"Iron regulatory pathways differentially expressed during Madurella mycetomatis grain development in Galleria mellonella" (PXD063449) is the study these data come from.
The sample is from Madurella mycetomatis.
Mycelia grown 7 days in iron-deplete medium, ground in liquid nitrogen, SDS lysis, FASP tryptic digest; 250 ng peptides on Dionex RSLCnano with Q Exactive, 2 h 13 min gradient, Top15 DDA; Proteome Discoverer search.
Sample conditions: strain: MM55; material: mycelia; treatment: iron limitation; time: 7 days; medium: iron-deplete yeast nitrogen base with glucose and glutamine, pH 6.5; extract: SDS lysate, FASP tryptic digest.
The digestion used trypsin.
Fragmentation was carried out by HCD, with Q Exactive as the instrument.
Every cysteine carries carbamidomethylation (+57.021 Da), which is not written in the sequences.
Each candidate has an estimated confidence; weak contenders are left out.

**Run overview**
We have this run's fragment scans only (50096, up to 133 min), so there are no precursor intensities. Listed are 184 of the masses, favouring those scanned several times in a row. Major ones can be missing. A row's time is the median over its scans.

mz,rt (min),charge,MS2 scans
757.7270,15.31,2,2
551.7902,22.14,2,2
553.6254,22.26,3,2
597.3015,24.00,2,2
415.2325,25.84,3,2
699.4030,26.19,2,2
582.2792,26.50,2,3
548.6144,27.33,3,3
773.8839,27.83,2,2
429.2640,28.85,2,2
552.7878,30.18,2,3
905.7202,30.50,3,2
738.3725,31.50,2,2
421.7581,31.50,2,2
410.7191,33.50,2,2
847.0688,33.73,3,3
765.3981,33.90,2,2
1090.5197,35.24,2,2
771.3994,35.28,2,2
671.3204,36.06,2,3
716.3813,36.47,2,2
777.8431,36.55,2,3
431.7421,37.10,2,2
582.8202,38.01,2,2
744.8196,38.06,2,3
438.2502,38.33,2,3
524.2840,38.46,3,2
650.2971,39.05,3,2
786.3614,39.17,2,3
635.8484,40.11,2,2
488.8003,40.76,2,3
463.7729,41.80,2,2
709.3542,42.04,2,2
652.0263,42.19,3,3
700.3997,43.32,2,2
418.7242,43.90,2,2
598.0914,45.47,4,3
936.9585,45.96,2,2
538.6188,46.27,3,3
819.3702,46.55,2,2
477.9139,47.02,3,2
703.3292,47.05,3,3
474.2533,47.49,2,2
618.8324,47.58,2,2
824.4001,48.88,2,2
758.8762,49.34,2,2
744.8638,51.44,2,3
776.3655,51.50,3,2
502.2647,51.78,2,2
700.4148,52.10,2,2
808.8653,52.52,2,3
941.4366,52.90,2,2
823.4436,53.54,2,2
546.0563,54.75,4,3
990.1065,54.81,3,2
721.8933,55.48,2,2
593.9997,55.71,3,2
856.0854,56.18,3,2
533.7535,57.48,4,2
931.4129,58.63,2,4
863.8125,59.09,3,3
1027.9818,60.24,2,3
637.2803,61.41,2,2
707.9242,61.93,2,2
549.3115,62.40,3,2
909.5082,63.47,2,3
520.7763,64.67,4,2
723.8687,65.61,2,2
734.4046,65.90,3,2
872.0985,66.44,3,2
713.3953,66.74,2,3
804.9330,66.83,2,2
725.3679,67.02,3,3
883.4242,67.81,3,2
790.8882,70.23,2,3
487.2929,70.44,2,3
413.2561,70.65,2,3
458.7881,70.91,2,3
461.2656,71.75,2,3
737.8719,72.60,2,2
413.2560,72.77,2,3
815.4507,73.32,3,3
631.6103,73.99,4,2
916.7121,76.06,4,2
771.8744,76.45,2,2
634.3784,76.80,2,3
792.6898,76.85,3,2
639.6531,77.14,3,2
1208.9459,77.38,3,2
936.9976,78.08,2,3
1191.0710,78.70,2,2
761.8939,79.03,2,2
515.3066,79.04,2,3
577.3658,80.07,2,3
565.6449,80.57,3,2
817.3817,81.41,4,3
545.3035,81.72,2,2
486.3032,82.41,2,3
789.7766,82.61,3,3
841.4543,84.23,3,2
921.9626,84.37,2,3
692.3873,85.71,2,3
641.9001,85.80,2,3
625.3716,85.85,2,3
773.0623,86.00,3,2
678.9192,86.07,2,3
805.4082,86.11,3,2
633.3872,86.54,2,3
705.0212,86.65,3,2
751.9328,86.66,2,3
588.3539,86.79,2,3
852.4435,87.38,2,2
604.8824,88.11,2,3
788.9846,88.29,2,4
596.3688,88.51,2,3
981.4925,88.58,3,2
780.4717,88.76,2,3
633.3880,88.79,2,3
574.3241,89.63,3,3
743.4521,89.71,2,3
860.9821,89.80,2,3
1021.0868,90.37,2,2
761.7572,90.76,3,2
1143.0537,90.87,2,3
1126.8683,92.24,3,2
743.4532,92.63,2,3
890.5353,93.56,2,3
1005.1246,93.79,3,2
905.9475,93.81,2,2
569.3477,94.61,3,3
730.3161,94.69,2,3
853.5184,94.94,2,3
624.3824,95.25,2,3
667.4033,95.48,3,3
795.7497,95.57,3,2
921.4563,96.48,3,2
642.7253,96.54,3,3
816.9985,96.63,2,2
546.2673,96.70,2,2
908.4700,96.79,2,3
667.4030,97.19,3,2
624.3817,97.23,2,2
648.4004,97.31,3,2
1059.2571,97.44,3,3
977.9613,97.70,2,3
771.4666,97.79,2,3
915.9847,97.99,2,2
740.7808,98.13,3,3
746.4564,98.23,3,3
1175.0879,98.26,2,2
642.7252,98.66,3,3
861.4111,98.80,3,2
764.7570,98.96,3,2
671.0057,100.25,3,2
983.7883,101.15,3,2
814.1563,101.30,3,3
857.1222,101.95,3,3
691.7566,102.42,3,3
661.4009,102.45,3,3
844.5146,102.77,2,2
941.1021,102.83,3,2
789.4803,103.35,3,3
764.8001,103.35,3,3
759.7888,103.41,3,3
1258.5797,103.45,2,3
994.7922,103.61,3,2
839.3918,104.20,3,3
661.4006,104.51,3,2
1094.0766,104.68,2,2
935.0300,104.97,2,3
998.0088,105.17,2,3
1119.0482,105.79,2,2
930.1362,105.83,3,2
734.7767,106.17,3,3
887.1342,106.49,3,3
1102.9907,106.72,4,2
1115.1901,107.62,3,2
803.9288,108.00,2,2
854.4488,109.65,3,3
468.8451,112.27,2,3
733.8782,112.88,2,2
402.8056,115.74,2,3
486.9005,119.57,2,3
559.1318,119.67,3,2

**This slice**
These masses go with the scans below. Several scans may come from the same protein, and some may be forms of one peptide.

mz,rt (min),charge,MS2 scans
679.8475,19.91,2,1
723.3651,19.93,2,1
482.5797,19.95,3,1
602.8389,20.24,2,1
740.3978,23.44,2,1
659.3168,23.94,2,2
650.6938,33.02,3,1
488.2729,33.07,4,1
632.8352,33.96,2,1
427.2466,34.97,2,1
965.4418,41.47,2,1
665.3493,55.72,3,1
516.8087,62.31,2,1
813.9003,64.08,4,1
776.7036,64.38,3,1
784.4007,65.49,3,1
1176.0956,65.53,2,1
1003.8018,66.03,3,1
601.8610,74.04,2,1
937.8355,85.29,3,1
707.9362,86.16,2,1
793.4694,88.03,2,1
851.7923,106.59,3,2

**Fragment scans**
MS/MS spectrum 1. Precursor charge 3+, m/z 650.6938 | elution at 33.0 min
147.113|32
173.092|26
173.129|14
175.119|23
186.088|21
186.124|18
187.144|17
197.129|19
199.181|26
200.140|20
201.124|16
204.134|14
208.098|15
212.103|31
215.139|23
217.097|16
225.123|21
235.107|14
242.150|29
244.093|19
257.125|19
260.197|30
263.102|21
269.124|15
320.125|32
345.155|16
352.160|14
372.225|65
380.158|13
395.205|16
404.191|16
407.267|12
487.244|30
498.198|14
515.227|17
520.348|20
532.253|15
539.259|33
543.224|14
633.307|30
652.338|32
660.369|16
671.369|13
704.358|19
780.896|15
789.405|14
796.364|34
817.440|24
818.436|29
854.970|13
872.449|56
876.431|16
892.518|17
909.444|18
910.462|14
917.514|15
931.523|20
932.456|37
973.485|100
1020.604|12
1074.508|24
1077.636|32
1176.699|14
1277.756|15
Identified fragments: 147.113 [y1] | 204.134 [y3(2+)] | 225.123 [b2-17] | 242.150 [b2] | 260.197 [y2] | 407.267 [y3] | 520.348 [y4] | 817.440 [y14-18(2+)] | 854.970 [y15(2+)] | 892.518 [y7] | 1020.604 [y8] | 1077.636 [y9] | 1176.699 [y10] | 1277.756 [y11]
Interpretation: IQGPNYTVGKKEDLFIK
Conf.: 99%
From: Elongation factor 2 (MMYC01_204380, A0A175W8E2)

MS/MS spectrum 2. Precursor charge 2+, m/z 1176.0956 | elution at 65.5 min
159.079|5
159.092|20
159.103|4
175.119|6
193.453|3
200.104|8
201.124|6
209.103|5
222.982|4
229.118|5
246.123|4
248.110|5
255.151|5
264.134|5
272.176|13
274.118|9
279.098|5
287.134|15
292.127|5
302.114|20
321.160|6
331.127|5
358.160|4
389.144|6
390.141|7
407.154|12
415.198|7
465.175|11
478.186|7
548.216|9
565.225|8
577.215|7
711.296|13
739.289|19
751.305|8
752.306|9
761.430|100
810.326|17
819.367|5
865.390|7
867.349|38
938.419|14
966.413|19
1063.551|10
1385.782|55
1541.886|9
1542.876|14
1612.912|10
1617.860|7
Identified fragments: 175.119 [y1] | 201.124 [a2] | 209.103 [internal HA] | 229.118 [b2] | 264.134 [internal QY-28] | 292.127 [internal QY] | 321.160 [y2-17] | 358.160 [b3] | 711.296 [a6] | 739.289 [b6] | 761.430 [y6] | 810.326 [b7] | 867.349 [b8] | 938.419 [a9] | 966.413 [b9] | 1385.782 [y12] | 1612.912 [y15]
Interpretation: DLEEDHAGVPLIVSDPVVQYR
Conf.: 90%
From: Elongation factor 2 (MMYC01_204380, A0A175W8E2)

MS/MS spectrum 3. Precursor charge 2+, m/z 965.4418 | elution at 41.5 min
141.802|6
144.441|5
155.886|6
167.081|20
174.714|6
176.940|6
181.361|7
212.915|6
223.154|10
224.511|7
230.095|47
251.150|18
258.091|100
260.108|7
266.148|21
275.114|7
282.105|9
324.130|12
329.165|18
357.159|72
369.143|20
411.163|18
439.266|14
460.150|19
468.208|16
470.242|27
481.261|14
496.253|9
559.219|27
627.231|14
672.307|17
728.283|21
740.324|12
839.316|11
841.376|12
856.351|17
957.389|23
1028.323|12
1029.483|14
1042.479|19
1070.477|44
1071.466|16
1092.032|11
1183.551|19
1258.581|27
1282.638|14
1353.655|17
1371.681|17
Identified fragments: 282.105 [b3-18] | 439.266 [y4] | 460.150 [b4] | 559.219 [b5] | 672.307 [b6] | 1029.483 [y10] | 1071.466 [b10-18] | 1258.581 [y12] | 1353.655 [y13-18] | 1371.681 [y13]
Interpretation: SDPCVLTQTSESGEHIVA
Conf.: 80%
From: Elongation factor 2 (MMYC01_204380, A0A175W8E2), if the peptide is right

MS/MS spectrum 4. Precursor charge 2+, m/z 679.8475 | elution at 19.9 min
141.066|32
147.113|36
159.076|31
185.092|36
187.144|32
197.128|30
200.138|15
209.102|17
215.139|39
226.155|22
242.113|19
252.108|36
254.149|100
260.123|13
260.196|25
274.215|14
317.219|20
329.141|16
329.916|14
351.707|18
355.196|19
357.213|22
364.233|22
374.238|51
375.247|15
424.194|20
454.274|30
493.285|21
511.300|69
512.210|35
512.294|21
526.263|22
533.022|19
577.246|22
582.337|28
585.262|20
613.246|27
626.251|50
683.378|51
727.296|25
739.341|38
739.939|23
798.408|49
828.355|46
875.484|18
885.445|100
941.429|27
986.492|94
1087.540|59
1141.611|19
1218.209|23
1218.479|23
Identified fragments: 141.066 [b2-18] | 147.113 [y1] | 159.076 [b2] | 187.144 [internal TL-28] | 197.128 [internal TL-18] | 209.102 [internal AH] | 215.139 [internal TL] | 252.108 [internal HN] | 254.149 [b3-18] | 260.196 [y2] | 355.196 [b4-18] | 357.213 [y3-17] | 374.238 [y3] | 424.194 [internal TAHN] | 493.285 [y4-18] | 511.300 [y4] | 582.337 [y5] | 683.378 [y6] | 798.408 [y7] | 885.445 [y8] | 986.492 [y9] | 1087.540 [y10]
Interpretation: GTLTTSDTAHNLK
Conf.: 99%
From: Elongation factor 2 (MMYC01_204380, A0A175W8E2)

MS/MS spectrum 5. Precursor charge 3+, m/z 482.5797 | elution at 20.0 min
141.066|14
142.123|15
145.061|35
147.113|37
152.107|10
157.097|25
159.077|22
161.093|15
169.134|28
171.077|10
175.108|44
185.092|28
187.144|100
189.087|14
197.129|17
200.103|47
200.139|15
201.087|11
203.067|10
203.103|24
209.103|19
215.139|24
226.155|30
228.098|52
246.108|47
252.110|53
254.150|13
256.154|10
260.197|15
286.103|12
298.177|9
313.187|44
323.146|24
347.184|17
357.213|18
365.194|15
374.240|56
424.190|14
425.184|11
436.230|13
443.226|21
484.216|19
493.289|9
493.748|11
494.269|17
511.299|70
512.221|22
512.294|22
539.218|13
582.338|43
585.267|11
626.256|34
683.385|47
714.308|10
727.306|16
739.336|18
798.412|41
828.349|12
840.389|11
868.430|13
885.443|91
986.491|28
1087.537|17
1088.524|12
Against scan 4, the neutral mass is about 87.04 Da heavier. Recurring here: scan 4's y3, y4, y5, y6, y7, y8, y9 and y10. Moved by the same mass: scan 4's b2 to 246.108 (b3 here).
Identified fragments: 141.066 [internal GT-18] | 145.061 [b2] | 147.113 [y1] | 159.077 [internal GT] | 161.093 [internal TS-28] | 171.077 [internal TS-18] | 175.108 [internal TT-28] | 185.092 [internal TT-18] | 187.144 [internal TL-28] | 189.087 [internal TS] | 197.129 [internal TL-18] | 203.067 [internal SD] | 203.103 [internal TT] | 209.103 [internal AH] | 215.139 [internal TL] | 228.098 [b3-18] | 246.108 [b3] | 252.110 [internal HN] | 256.154 [y4(2+)] | 260.197 [y2] | 323.146 [internal AHN] | 357.213 [y3-17] | 365.194 [internal HNL] | 374.240 [y3] | 436.230 [internal AHNL] | 443.226 [y8(2+)] | 493.289 [y4-18] | 493.748 [y9(2+)] | 494.269 [y4-17] | 511.299 [y4] | 582.338 [y5] | 683.385 [y6] | 798.412 [y7] | 885.443 [y8] | 986.491 [y9] | 1087.537 [y10]
Interpretation: SGTLTTSDTAHNLK
Conf.: 99%
From: Elongation factor 2 (MMYC01_204380, A0A175W8E2)

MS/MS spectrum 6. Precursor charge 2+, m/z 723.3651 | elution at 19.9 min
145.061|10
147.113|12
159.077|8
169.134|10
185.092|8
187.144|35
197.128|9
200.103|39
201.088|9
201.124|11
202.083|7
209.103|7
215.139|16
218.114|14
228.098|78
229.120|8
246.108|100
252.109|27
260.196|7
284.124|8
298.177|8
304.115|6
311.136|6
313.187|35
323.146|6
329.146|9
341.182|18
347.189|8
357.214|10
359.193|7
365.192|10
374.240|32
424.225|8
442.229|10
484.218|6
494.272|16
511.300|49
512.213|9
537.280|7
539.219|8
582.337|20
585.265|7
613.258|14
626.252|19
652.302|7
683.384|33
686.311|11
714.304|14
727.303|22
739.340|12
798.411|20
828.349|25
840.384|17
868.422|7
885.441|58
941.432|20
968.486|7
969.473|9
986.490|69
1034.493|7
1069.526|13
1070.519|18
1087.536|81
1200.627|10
The same neutral mass as scan 5, at another charge and at about the same time. The peaks in common include scan 5's y3, y4, y5, y6, y7, y8, y9 and y10.
Identified fragments: 145.061 [b2] | 147.113 [y1] | 159.077 [internal GT] | 187.144 [internal TL-28] | 197.128 [internal TL-18] | 209.103 [internal AH] | 215.139 [internal TL] | 218.114 [a3] | 228.098 [b3-18] | 246.108 [b3] | 252.109 [internal HN] | 260.196 [y2] | 304.115 [internal TSD] | 323.146 [internal AHN] | 341.182 [b4-18] | 357.214 [y3-17] | 359.193 [b4] | 365.192 [internal HNL] | 374.240 [y3] | 442.229 [b5-18] | 494.272 [y4-17] | 511.300 [y4] | 582.337 [y5] | 683.384 [y6] | 798.411 [y7] | 868.422 [y8-17] | 885.441 [y8] | 968.486 [y9-18] | 969.473 [y9-17] | 986.490 [y9] | 1069.526 [y10-18] | 1070.519 [y10-17] | 1087.536 [y10] | 1200.627 [y11]
Interpretation: SGTLTTSDTAHNLK
Conf.: 99%
From: Elongation factor 2 (MMYC01_204380, A0A175W8E2)

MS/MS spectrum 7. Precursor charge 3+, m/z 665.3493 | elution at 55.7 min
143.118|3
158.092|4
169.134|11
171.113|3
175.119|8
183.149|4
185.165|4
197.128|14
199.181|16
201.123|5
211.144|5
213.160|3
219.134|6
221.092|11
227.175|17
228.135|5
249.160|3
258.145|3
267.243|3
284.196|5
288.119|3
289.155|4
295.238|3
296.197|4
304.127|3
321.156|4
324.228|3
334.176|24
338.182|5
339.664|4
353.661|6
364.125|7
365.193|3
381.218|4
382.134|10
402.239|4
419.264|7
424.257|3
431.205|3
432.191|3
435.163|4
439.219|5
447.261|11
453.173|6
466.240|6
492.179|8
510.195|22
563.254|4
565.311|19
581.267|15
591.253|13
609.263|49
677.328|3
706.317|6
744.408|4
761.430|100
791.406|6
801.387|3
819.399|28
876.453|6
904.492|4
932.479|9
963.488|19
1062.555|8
Compared with scan 2, this peptide measures about 357.15 Da lighter. Recurring here: scan 2's y1 and y6. Moved by the same mass: scan 2's b6 to 382.134 (b3 here), b7 to 453.173 (b4 here), b8 to 510.195 (b5 here), b9 to 609.263 (b6 here).
Identified fragments: 158.092 [y1-17] | 169.134 [internal VP-28] | 175.119 [y1] | 183.149 [internal PL-28] | 185.165 [internal IV-28] | 197.128 [internal VP] | 199.181 [internal LI-28] | 211.144 [internal PL] | 213.160 [internal IV] | 227.175 [internal LI] | 228.135 [internal VQ] | 296.197 [internal PVV] | 321.156 [y2-17] | 324.228 [internal PLI] | 338.182 [y2] | 353.661 [b7(2+)] | 364.125 [b3-18] | 365.193 [internal HAGV] | 381.218 [y6(2+)] | 382.134 [b3] | 424.257 [internal PVVQ] | 435.163 [b4-18] | 453.173 [b4] | 466.240 [y3] | 492.179 [b5-18] | 510.195 [b5] | 565.311 [y4] | 581.267 [a6] | 591.253 [b6-18] | 609.263 [b6] | 706.317 [b7] | 744.408 [y6-17] | 761.430 [y6] | 791.406 [a8] | 801.387 [b8-18] | 819.399 [b8] | 876.453 [y7] | 904.492 [a9] | 932.479 [b9] | 963.488 [y8] | 1062.555 [y9]
Interpretation: EDHAGVPLIVSDPVVQYR
Conf.: 99%
From: Elongation factor 2 (MMYC01_204380, A0A175W8E2)

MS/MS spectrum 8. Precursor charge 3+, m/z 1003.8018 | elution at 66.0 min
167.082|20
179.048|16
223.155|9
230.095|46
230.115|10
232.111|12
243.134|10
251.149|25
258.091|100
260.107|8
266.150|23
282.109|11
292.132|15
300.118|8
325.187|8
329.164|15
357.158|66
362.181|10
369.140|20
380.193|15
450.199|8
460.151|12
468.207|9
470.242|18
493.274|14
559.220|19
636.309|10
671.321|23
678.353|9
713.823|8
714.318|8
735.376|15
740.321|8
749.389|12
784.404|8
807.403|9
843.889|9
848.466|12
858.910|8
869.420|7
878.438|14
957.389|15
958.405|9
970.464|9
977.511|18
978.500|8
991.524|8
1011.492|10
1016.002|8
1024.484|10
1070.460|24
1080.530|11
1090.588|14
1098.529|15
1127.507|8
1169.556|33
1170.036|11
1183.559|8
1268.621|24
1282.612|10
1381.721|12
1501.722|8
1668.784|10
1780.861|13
Identified fragments: 179.048 [y1] | 282.109 [b3-18] | 292.132 [y2] | 300.118 [b3] | 357.158 [internal PCV] | 362.181 [internal EHI-18] | 380.193 [internal EHI] | 460.151 [b4] | 470.242 [internal PCVL] | 493.274 [internal ELHL] | 559.220 [b5] | 671.321 [y5] | 784.404 [y6] | 970.464 [y8] | 1080.530 [y10-18] | 1098.529 [y10] | 1169.556 [y11] | 1170.036 [b23(2+)] | 1268.621 [y12] | 1381.721 [y13]
Interpretation: SDPCVLTQTSESGEHIVAGAGELHLEIC
Conf.: 90%
From: Elongation factor 2 (MMYC01_204380, A0A175W8E2)

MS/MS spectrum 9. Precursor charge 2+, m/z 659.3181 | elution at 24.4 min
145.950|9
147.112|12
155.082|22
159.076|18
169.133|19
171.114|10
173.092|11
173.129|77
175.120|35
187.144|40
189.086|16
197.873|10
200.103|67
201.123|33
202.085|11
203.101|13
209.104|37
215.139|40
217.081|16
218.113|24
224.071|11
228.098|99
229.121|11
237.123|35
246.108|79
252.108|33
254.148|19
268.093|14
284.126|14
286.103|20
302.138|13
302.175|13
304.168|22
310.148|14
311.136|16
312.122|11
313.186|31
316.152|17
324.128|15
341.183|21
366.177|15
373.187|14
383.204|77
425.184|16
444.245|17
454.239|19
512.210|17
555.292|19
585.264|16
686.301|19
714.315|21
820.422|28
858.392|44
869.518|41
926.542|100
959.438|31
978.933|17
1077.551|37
Against scan 6, the neutral mass is about 128.09 Da lighter. Recurring here: scan 6's b3. Shifted by that mass: that scan's y4 to 383.204 (y3 here), y5 to 454.239 (y4 here), y6 to 555.292 (y5 here), y9 to 858.392 (y8 here), y10 to 959.438 (y9 here).
Identified fragments: 218.113 [a3] | 228.098 [b3-18] | 229.121 [y2-17] | 246.108 [b3] | 310.148 [internal TAH] | 341.183 [b4-18] | 366.177 [y3-17] | 383.204 [y3] | 454.239 [y4] | 555.292 [y5] | 585.264 [b12-17(2+)] | 858.392 [y8] | 959.438 [y9]
Interpretation: SGTLTTSDTAHNL
Conf.: 99%
From: Elongation factor 2 (MMYC01_204380, A0A175W8E2)

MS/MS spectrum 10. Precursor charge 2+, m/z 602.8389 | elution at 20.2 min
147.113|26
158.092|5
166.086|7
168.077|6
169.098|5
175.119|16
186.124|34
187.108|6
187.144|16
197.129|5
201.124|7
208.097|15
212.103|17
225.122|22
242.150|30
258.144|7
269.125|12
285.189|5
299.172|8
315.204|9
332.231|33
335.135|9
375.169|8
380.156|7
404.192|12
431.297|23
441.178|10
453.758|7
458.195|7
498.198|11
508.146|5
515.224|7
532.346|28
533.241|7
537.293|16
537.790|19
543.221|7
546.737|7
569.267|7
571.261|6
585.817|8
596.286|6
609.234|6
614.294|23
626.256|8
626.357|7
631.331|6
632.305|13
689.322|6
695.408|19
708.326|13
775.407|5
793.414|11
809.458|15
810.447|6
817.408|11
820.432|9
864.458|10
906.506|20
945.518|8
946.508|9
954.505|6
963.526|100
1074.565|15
Compared with scan 1, the neutral mass is about 745.40 Da lighter. The peaks in common include scan 1's b2 and y1. Shifted by that mass: scan 1's y9 to 332.231 (y3 here), y10 to 431.297 (y4 here), y11 to 532.346 (y5 here).
Identified fragments: 147.113 [y1] | 186.124 [internal GK] | 201.124 [internal TV] | 212.103 [internal PN] | 225.122 [b2-17] | 242.150 [b2] | 258.144 [internal TVG] | 269.125 [internal GPN] | 299.172 [b3] | 315.204 [y3-17] | 332.231 [y3] | 375.169 [internal PNY] | 431.297 [y4] | 453.758 [y8(2+)] | 532.346 [y5] | 537.293 [y10-18(2+)] | 537.790 [y10-17(2+)] | 632.305 [internal PNYTVG] | 695.408 [y6] | 809.458 [y7] | 906.506 [y8] | 945.518 [y9-18] | 946.508 [y9-17] | 963.526 [y9] | 1074.565 [y10-17]
Interpretation: IQGPNYTVGKK
Conf.: 99%
From: Elongation factor 2 (MMYC01_204380, A0A175W8E2)

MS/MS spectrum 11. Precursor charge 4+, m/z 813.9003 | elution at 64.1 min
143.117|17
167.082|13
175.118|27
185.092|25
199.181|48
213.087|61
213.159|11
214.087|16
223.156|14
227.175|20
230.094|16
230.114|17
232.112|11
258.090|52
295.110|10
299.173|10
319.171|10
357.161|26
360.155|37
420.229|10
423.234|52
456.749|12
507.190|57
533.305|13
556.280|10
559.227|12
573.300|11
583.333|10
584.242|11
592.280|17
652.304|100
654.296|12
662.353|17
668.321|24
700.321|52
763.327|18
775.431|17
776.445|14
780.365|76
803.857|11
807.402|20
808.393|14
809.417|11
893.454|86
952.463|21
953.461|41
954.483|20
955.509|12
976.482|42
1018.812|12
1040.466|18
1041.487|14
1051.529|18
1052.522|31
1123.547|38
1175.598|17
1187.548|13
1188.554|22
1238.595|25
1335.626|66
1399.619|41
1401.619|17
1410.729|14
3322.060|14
Identified fragments: 420.229 [y3] | 456.749 [y7(2+)] | 533.305 [y4] | 559.227 [b5] | 654.296 [b6-18] | 662.353 [y5] | 775.431 [y6] | 1040.466 [b21-17(2+)] | 1175.598 [y22(2+)] | 1238.595 [b24(2+)] | 1410.729 [y13]
Interpretation: SDPCVLTQTSESGEHIVAGAGELHLEICLK via the M+2 peak
Conf.: 90%
From: Elongation factor 2 (MMYC01_204380, A0A175W8E2)

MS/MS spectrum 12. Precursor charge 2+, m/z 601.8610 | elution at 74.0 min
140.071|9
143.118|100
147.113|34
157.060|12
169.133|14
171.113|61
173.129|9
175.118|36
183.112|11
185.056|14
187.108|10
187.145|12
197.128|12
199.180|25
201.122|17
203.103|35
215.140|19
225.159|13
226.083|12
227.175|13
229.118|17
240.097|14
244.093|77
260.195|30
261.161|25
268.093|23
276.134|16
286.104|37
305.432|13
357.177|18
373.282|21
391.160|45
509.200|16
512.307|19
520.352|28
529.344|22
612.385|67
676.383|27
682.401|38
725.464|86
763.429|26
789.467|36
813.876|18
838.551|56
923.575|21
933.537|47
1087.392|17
Identified fragments: 143.118 [a2] | 147.113 [y1] | 171.113 [b2] | 260.195 [y2] | 357.177 [internal IDQ] | 373.282 [y3] | 391.160 [internal DQF] | 520.352 [y4] | 763.429 [y6] | 933.537 [y8]
Interpretation: GLVGIDQFLLK
Conf.: 99%
From: Elongation factor 2 (MMYC01_204380, A0A175W8E2)

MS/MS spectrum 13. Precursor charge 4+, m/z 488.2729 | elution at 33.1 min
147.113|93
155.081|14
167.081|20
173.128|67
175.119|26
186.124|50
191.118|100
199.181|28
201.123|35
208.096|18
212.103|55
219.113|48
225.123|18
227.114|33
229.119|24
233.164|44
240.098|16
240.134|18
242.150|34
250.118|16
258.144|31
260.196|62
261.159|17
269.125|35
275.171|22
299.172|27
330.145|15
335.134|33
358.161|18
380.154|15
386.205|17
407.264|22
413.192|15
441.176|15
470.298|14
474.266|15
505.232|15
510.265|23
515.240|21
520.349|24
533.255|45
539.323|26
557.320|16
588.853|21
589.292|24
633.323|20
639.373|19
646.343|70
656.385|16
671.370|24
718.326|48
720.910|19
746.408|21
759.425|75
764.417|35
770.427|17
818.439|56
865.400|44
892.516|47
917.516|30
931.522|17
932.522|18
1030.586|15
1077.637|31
Same neutral mass as scan 1, at another charge and at about the same time. The peaks in common include scan 1's b2, y1, y2, y3, y4, y7 and y9.
Identified fragments: 147.113 [y1] | 225.123 [b2-17] | 240.134 [internal TVG-18] | 242.150 [b2] | 258.144 [internal TVG] | 260.196 [y2] | 269.125 [internal GPN] | 299.172 [b3] | 358.161 [internal EDL] | 407.264 [y3] | 505.232 [internal EDLF] | 510.265 [b5] | 520.349 [y4] | 539.323 [y9(2+)] | 588.853 [y10(2+)] | 639.373 [y11(2+)] | 720.910 [y12(2+)] | 746.408 [y6-18] | 764.417 [y6] | 892.516 [y7] | 1077.637 [y9]
Interpretation: IQGPNYTVGKKEDLFIK
Conf.: 99%
From: Elongation factor 2 (MMYC01_204380, A0A175W8E2)

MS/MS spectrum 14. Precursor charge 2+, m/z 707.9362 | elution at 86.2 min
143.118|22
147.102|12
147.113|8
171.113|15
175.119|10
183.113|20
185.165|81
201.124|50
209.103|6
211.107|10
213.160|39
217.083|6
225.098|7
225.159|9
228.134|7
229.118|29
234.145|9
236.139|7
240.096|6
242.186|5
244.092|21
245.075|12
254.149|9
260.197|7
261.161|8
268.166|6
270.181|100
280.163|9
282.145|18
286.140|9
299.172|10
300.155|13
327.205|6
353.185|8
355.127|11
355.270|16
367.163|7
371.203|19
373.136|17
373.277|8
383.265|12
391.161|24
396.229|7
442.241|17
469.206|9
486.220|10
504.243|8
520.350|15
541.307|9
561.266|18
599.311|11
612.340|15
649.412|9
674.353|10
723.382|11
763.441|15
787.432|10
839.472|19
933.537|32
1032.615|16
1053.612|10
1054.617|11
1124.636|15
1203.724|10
Relative to scan 12, the neutral mass is about 212.15 Da heavier. Shared peaks include that scan's y1, y2, y3, y4, y6 and y8. Moved by the same mass: scan 12's b2 to 383.265 (b4 here).
Identified fragments: 147.113 [y1] | 185.165 [a2] | 213.160 [b2] | 242.186 [a3] | 260.197 [y2] | 270.181 [b3] | 286.140 [internal GID] | 327.205 [internal GLVG] | 355.270 [y3-18] | 373.277 [y3] | 383.265 [b4] | 391.161 [internal DQF] | 504.243 [internal IDQF] | 520.350 [y4] | 763.441 [y6] | 933.537 [y8] | 1032.615 [y9]
Interpretation: IVGLVGIDQFLLK
Conf.: 99%
From: Elongation factor 2 (MMYC01_204380, A0A175W8E2)

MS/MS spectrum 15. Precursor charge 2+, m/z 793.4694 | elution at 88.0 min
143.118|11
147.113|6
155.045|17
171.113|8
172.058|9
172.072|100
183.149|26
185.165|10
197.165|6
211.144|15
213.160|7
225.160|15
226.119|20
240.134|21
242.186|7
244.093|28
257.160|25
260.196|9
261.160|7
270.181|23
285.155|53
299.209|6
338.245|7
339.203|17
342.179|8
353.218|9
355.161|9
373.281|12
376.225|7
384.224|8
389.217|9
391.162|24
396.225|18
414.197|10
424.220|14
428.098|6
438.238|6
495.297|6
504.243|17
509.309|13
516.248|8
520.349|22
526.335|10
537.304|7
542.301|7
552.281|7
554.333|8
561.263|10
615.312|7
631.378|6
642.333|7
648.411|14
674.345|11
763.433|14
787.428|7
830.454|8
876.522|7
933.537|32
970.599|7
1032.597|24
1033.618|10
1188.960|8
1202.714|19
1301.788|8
Compared with scan 14, the neutral mass is about 171.07 Da heavier. The peaks in common include scan 14's y1, y2, y3, y4, y6, y8 and y9. Moved by the same mass: scan 14's b2 to 384.224 (b4 here), b4 to 554.333 (b6 here).
Identified fragments: 143.118 [internal GL-28] | 147.113 [y1] | 155.045 [b2-17] | 171.113 [internal GL] | 172.072 [b2] | 185.165 [internal IV-28] | 213.160 [internal IV] | 242.186 [y2-18] | 244.093 [internal DQ] | 257.160 [a3] | 260.196 [y2] | 261.160 [internal FL] | 270.181 [internal IVG] | 285.155 [b3] | 373.281 [y3] | 384.224 [b4] | 389.217 [internal QFL] | 391.162 [internal DQF] | 414.197 [internal GIDQ] | 424.220 [b5-17] | 504.243 [internal IDQF] | 520.349 [y4] | 526.335 [a6] | 537.304 [b6-17] | 554.333 [b6] | 631.378 [y5-17] | 648.411 [y5] | 763.433 [y6] | 876.522 [y7] | 933.537 [y8] | 1032.597 [y9] | 1202.714 [y11] | 1301.788 [y12]
Interpretation: GNIVGLVGIDQFLLK
Conf.: 99%
From: Elongation factor 2 (MMYC01_204380, A0A175W8E2)

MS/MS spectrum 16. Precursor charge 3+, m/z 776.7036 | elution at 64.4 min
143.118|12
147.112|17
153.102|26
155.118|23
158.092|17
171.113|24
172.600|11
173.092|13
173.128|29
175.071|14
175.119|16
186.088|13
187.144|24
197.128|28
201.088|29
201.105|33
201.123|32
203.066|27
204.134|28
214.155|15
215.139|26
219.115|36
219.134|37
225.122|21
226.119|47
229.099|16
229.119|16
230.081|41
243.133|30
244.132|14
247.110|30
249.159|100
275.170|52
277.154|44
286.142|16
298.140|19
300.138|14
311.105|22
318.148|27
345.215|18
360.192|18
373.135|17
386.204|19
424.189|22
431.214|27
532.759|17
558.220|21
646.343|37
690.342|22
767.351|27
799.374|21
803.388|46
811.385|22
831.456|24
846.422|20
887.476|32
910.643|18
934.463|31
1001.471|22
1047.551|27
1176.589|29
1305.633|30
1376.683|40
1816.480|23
Identified fragments: 147.112 [y1] | 204.134 [y2] | 249.159 [a2] | 275.170 [y3] | 277.154 [b2] | 298.140 [internal AEP] | 300.138 [internal PMA] | 318.148 [internal M[+15.9949]VA] | 360.192 [b3-64] | 386.204 [y4-18] | 424.189 [b3] | 558.220 [internal PMAEE] | 646.343 [y6] | 934.463 [y8] | 1047.551 [y9] | 1176.589 [y10] | 1305.633 [y11] | 1376.683 [y12]
Interpretation: LYM[+15.9949]VAEPMAEELCKEIEAGK via the M+1 peak
Conf.: 95%
From: Elongation factor 2 (MMYC01_204380, A0A175W8E2)

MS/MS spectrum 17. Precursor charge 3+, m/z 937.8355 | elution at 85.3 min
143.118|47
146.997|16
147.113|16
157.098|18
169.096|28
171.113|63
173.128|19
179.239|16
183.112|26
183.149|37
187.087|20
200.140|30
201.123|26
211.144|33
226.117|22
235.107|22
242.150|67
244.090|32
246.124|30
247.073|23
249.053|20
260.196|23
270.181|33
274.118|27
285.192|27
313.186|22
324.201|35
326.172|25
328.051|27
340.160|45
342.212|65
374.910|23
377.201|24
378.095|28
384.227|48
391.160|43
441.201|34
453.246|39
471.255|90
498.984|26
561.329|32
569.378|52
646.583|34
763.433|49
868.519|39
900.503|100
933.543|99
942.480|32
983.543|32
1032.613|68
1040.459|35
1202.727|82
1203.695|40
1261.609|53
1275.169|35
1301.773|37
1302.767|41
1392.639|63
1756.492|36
Compared with scan 15, the neutral mass is about 1225.56 Da heavier. The peaks in common include that scan's y1, y2, y6, y8, y9, y11 and y12.
Identified fragments: 147.113 [y1] | 226.117 [b3-17] | 260.196 [y2] | 270.181 [internal IVG] | 285.192 [internal GKV] | 324.201 [b4-18] | 326.172 [internal VEP] | 340.160 [internal PAGN] | 342.212 [b4] | 378.095 [internal DDM[+15.9949]] | 391.160 [internal DQF] | 453.246 [b5-18] | 471.255 [b5] | 763.433 [y6] | 868.519 [y17-18(2+)] | 933.543 [y8] | 1032.613 [y9] | 1040.459 [b10-18] | 1202.727 [y11] | 1301.773 [y12] | 1302.767 [y12 isotope]
Interpretation: GGKVEPIDDM[+15.9949]PAGNIVGLVGIDQFLLK
Conf.: 90%
From: Elongation factor 2 (MMYC01_204380, A0A175W8E2)

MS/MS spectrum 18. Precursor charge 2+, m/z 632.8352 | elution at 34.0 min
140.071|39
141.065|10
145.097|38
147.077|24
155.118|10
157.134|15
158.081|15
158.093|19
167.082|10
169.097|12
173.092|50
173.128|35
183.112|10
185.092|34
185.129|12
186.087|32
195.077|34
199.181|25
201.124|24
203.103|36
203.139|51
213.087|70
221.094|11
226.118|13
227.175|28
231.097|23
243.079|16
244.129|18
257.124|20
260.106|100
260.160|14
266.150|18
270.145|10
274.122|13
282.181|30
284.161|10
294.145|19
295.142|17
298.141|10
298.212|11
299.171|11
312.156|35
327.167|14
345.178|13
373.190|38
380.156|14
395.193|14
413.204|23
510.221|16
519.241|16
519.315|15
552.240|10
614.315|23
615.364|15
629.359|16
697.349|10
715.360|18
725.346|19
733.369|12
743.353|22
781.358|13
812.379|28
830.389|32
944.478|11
Identified fragments: 185.129 [y2-18] | 203.103 [a2] | 203.139 [y2] | 213.087 [b2-18] | 231.097 [b2] | 312.156 [b3-18] | 327.167 [internal TDK-18] | 345.178 [internal TDK] | 413.204 [b4-18] | 743.353 [b7-18] | 830.389 [b8-18]
Interpretation: ETVTDKSSITAL
Conf.: 50%
From: Elongation factor 2 (MMYC01_204380, A0A175W8E2), if the peptide is right

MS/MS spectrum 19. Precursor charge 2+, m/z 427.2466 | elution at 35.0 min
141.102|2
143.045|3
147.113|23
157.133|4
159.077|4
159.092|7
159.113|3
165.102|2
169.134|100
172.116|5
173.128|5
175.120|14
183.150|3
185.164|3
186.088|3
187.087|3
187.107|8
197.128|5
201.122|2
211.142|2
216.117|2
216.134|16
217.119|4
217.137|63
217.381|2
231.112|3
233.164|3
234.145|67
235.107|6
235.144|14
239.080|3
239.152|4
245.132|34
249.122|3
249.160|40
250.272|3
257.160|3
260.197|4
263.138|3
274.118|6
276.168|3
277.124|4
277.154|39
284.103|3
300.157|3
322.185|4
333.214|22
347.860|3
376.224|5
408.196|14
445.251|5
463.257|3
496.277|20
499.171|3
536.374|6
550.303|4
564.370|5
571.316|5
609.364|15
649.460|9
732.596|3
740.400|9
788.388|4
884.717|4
Identified fragments: 147.113 [y1] | 159.113 [internal VS-28] | 187.107 [internal VS] | 216.134 [y2-18] | 217.119 [y2-17] | 217.137 [a2] | 234.145 [y2] | 235.144 [internal YV-28] | 245.132 [b2] | 249.160 [internal LY-28] | 263.138 [internal YV] | 277.154 [internal LY] | 333.214 [y3] | 376.224 [internal LYV] | 408.196 [internal MLY] | 463.257 [internal LYVS] | 496.277 [y4] | 609.364 [y5] | 740.400 [y6]
Interpretation: LMLYVSK
Conf.: 99%
From: Elongation factor 2 (MMYC01_204380, A0A175W8E2)

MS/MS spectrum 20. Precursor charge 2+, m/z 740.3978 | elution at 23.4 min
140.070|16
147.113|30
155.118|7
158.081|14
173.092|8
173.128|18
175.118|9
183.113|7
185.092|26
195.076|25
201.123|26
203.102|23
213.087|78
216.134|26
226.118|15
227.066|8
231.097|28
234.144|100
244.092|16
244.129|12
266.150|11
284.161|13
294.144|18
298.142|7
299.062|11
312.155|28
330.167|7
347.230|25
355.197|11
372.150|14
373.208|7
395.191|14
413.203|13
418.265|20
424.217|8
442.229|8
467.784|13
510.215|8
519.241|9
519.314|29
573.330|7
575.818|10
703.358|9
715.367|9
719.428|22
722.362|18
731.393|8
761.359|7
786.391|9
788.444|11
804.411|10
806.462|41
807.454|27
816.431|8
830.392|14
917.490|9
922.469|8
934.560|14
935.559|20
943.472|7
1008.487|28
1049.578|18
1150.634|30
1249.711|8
Identified fragments: 147.113 [y1] | 173.092 [internal TA] | 173.128 [internal TV-28] | 183.113 [internal TV-18] | 201.123 [internal TV] | 203.102 [a2] | 213.087 [b2-18] | 216.134 [y2-18] | 231.097 [b2] | 234.144 [y2] | 244.129 [internal DK] | 312.155 [b3-18] | 330.167 [b3] | 347.230 [y3] | 373.208 [internal SITA] | 413.203 [b4-18] | 418.265 [y4] | 467.784 [y9(2+)] | 519.314 [y5] | 575.818 [y11(2+)] | 719.428 [y7] | 731.393 [p-18(2+)] | 761.359 [b7] | 788.444 [y8-18] | 806.462 [y8] | 830.392 [b8-18] | 934.560 [y9] | 943.472 [b9-18] | 1049.578 [y10] | 1150.634 [y11] | 1249.711 [y12]
Interpretation: ETVTDKSSITALSK
Conf.: 99%
From: Elongation factor 2 (MMYC01_204380, A0A175W8E2)

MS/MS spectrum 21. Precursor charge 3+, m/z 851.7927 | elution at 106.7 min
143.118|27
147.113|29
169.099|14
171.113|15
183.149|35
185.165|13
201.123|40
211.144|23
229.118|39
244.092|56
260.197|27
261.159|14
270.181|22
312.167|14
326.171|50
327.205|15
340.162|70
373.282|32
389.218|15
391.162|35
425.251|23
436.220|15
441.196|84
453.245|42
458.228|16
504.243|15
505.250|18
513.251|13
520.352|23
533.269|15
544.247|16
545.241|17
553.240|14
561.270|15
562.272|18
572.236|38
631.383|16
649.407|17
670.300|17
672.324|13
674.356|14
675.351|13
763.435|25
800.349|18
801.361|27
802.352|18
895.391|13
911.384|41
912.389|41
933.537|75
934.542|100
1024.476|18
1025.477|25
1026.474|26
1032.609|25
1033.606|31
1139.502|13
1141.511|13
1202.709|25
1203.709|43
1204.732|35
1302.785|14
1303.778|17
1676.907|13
Relative to scan 15, the neutral mass is about 967.43 Da heavier. The peaks in common include scan 15's y1, y2, y3, y4, y6, y8, y9 and y11. Shifted by that mass: that scan's b2 to 1139.502 (b11 here).
Identified fragments: 147.113 [y1] | 201.123 [a2] | 229.118 [b2] | 260.197 [y2] | 270.181 [internal IVG] | 326.171 [b3] | 327.205 [internal NIV] | 340.162 [internal PAGN] | 373.282 [y3] | 389.218 [internal QFL] | 391.162 [internal DQF] | 441.196 [internal PIDD] | 453.245 [internal PAGNI] | 504.243 [internal IDQF] | 520.352 [y4] | 572.236 [internal PIDDM] | 631.383 [y5-17] | 763.435 [y6] | 800.349 [b7] | 933.537 [y8] | 1032.609 [y9] | 1033.606 [y9 isotope] | 1139.502 [b11] | 1202.709 [y11]
Interpretation: VEPIDDMPAGNIVGLVGIDQFLLK
Conf.: 99%
From: Elongation factor 2 (MMYC01_204380, A0A175W8E2)

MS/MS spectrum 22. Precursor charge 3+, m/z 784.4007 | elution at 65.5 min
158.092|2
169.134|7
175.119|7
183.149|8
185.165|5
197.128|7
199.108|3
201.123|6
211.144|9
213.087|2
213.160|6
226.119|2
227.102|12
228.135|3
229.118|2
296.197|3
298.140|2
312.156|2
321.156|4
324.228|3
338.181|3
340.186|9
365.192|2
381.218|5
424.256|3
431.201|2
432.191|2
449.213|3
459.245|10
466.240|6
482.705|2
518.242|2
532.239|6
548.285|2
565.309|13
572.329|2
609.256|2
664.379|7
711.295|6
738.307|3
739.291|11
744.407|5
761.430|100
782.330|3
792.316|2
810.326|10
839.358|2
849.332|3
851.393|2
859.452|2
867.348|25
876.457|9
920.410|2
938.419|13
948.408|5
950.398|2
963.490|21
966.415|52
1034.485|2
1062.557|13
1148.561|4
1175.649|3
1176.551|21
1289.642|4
Same neutral mass as scan 2, at another charge and at about the same time. The peaks in common include that scan's b2, b6, b7, b8, b9, y1 and y6.
Identified fragments: 158.092 [y1-17] | 169.134 [internal VP-28] | 175.119 [y1] | 183.149 [internal PL-28] | 185.165 [internal IV-28] | 197.128 [internal VP] | 201.123 [a2] | 211.144 [internal PL] | 213.087 [internal DP] | 213.160 [internal IV] | 228.135 [internal VQ] | 229.118 [b2] | 296.197 [internal PVV] | 312.156 [internal DPV] | 321.156 [y2-17] | 324.228 [internal PLI] | 338.181 [y2] | 365.192 [internal HAGV] | 381.218 [y6(2+)] | 424.256 [internal PVVQ] | 449.213 [y3-17] | 466.240 [y3] | 532.239 [b10(2+)] | 548.285 [y4-17] | 565.309 [y4] | 664.379 [y5] | 711.295 [a6] | 739.291 [b6] | 744.407 [y6-17] | 761.430 [y6] | 782.330 [a7] | 792.316 [b7-18] | 810.326 [b7] | 839.358 [a8] | 849.332 [b8-18] | 867.348 [b8] | 876.457 [y7] | 938.419 [a9] | 948.408 [b9-18] | 963.490 [y8] | 966.415 [b9] | 1062.557 [y9] | 1148.561 [a11] | 1175.649 [y10] | 1176.551 [b11] | 1289.642 [b12]
Interpretation: DLEEDHAGVPLIVSDPVVQYR
Conf.: 99%
From: Elongation factor 2 (MMYC01_204380, A0A175W8E2)

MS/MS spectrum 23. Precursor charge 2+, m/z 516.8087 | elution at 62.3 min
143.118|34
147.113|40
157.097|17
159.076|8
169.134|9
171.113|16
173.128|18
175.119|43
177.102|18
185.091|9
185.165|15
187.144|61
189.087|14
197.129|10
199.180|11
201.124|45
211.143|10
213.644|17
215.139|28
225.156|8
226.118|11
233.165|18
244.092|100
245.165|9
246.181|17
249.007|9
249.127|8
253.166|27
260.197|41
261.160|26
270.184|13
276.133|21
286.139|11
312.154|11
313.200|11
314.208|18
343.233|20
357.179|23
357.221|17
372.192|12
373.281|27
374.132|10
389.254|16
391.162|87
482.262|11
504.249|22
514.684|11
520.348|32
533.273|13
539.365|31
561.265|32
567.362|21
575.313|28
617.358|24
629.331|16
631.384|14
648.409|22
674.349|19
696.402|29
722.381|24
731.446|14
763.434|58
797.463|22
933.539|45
Against scan 12, the neutral mass is about 170.10 Da lighter. The peaks in common include scan 12's y1, y2, y3, y4, y6 and y8.
Identified fragments: 147.113 [y1] | 157.097 [b2] | 260.197 [y2] | 270.184 [b3] | 286.139 [internal GID] | 357.179 [internal IDQ] | 373.281 [y3] | 391.162 [internal DQF] | 504.249 [internal IDQF] | 520.348 [y4] | 631.384 [y5-17] | 648.409 [y5] | 763.434 [y6] | 933.539 [y8]
Interpretation: VGIDQFLLK
Conf.: 99%
From: Elongation factor 2 (MMYC01_204380, A0A175W8E2)

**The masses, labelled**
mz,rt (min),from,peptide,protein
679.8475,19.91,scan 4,GTLTTSDTAHNLK,Elongation factor 2 (A0A175W8E2)
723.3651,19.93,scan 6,SGTLTTSDTAHNLK,Elongation factor 2 (A0A175W8E2)
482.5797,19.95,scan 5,SGTLTTSDTAHNLK,Elongation factor 2 (A0A175W8E2)
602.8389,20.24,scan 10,IQGPNYTVGKK,Elongation factor 2 (A0A175W8E2)
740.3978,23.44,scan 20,ETVTDKSSITALSK,Elongation factor 2 (A0A175W8E2)
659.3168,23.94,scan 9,SGTLTTSDTAHNL,Elongation factor 2 (A0A175W8E2)
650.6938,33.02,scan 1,IQGPNYTVGKKEDLFIK,Elongation factor 2 (A0A175W8E2)
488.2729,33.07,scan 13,IQGPNYTVGKKEDLFIK,Elongation factor 2 (A0A175W8E2)
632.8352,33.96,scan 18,ETVTDKSSITAL (only a guess),"Elongation factor 2 (A0A175W8E2), if the peptide is right"
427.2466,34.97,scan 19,LMLYVSK,Elongation factor 2 (A0A175W8E2)
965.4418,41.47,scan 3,SDPCVLTQTSESGEHIVA (uncertain),"Elongation factor 2 (A0A175W8E2), if the peptide is right"
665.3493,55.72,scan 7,EDHAGVPLIVSDPVVQYR,Elongation factor 2 (A0A175W8E2)
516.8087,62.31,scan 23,VGIDQFLLK,Elongation factor 2 (A0A175W8E2)
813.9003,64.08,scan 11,SDPCVLTQTSESGEHIVAGAGELHLEICLK via the M+2 peak,Elongation factor 2 (A0A175W8E2)
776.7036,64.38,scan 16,LYM[+15.9949]VAEPMAEELCKEIEAGK via the M+1 peak,Elongation factor 2 (A0A175W8E2)
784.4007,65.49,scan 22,DLEEDHAGVPLIVSDPVVQYR,Elongation factor 2 (A0A175W8E2)
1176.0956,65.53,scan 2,DLEEDHAGVPLIVSDPVVQYR,Elongation factor 2 (A0A175W8E2)
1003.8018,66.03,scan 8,SDPCVLTQTSESGEHIVAGAGELHLEIC,Elongation factor 2 (A0A175W8E2)
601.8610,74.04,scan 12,GLVGIDQFLLK,Elongation factor 2 (A0A175W8E2)
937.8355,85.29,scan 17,GGKVEPIDDM[+15.9949]PAGNIVGLVGIDQFLLK,Elongation factor 2 (A0A175W8E2)
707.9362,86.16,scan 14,IVGLVGIDQFLLK,Elongation factor 2 (A0A175W8E2)
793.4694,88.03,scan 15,GNIVGLVGIDQFLLK,Elongation factor 2 (A0A175W8E2)
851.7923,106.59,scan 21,VEPIDDMPAGNIVGLVGIDQFLLK,Elongation factor 2 (A0A175W8E2)

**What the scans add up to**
- Scans 1, 2, 4, 5, 6, 7, 8, 9, 10, 11, 12, 13, 14, 15, 16, 17, 19, 20, 21, 22 and 23: 18 peptides of Elongation factor 2 (MMYC01_204380, A0A175W8E2). These scans cover residues 379-385, 414-430, 440-480, 515-579 and 587-606 of its 846 residues. Scans 3 and 18 may belong here too.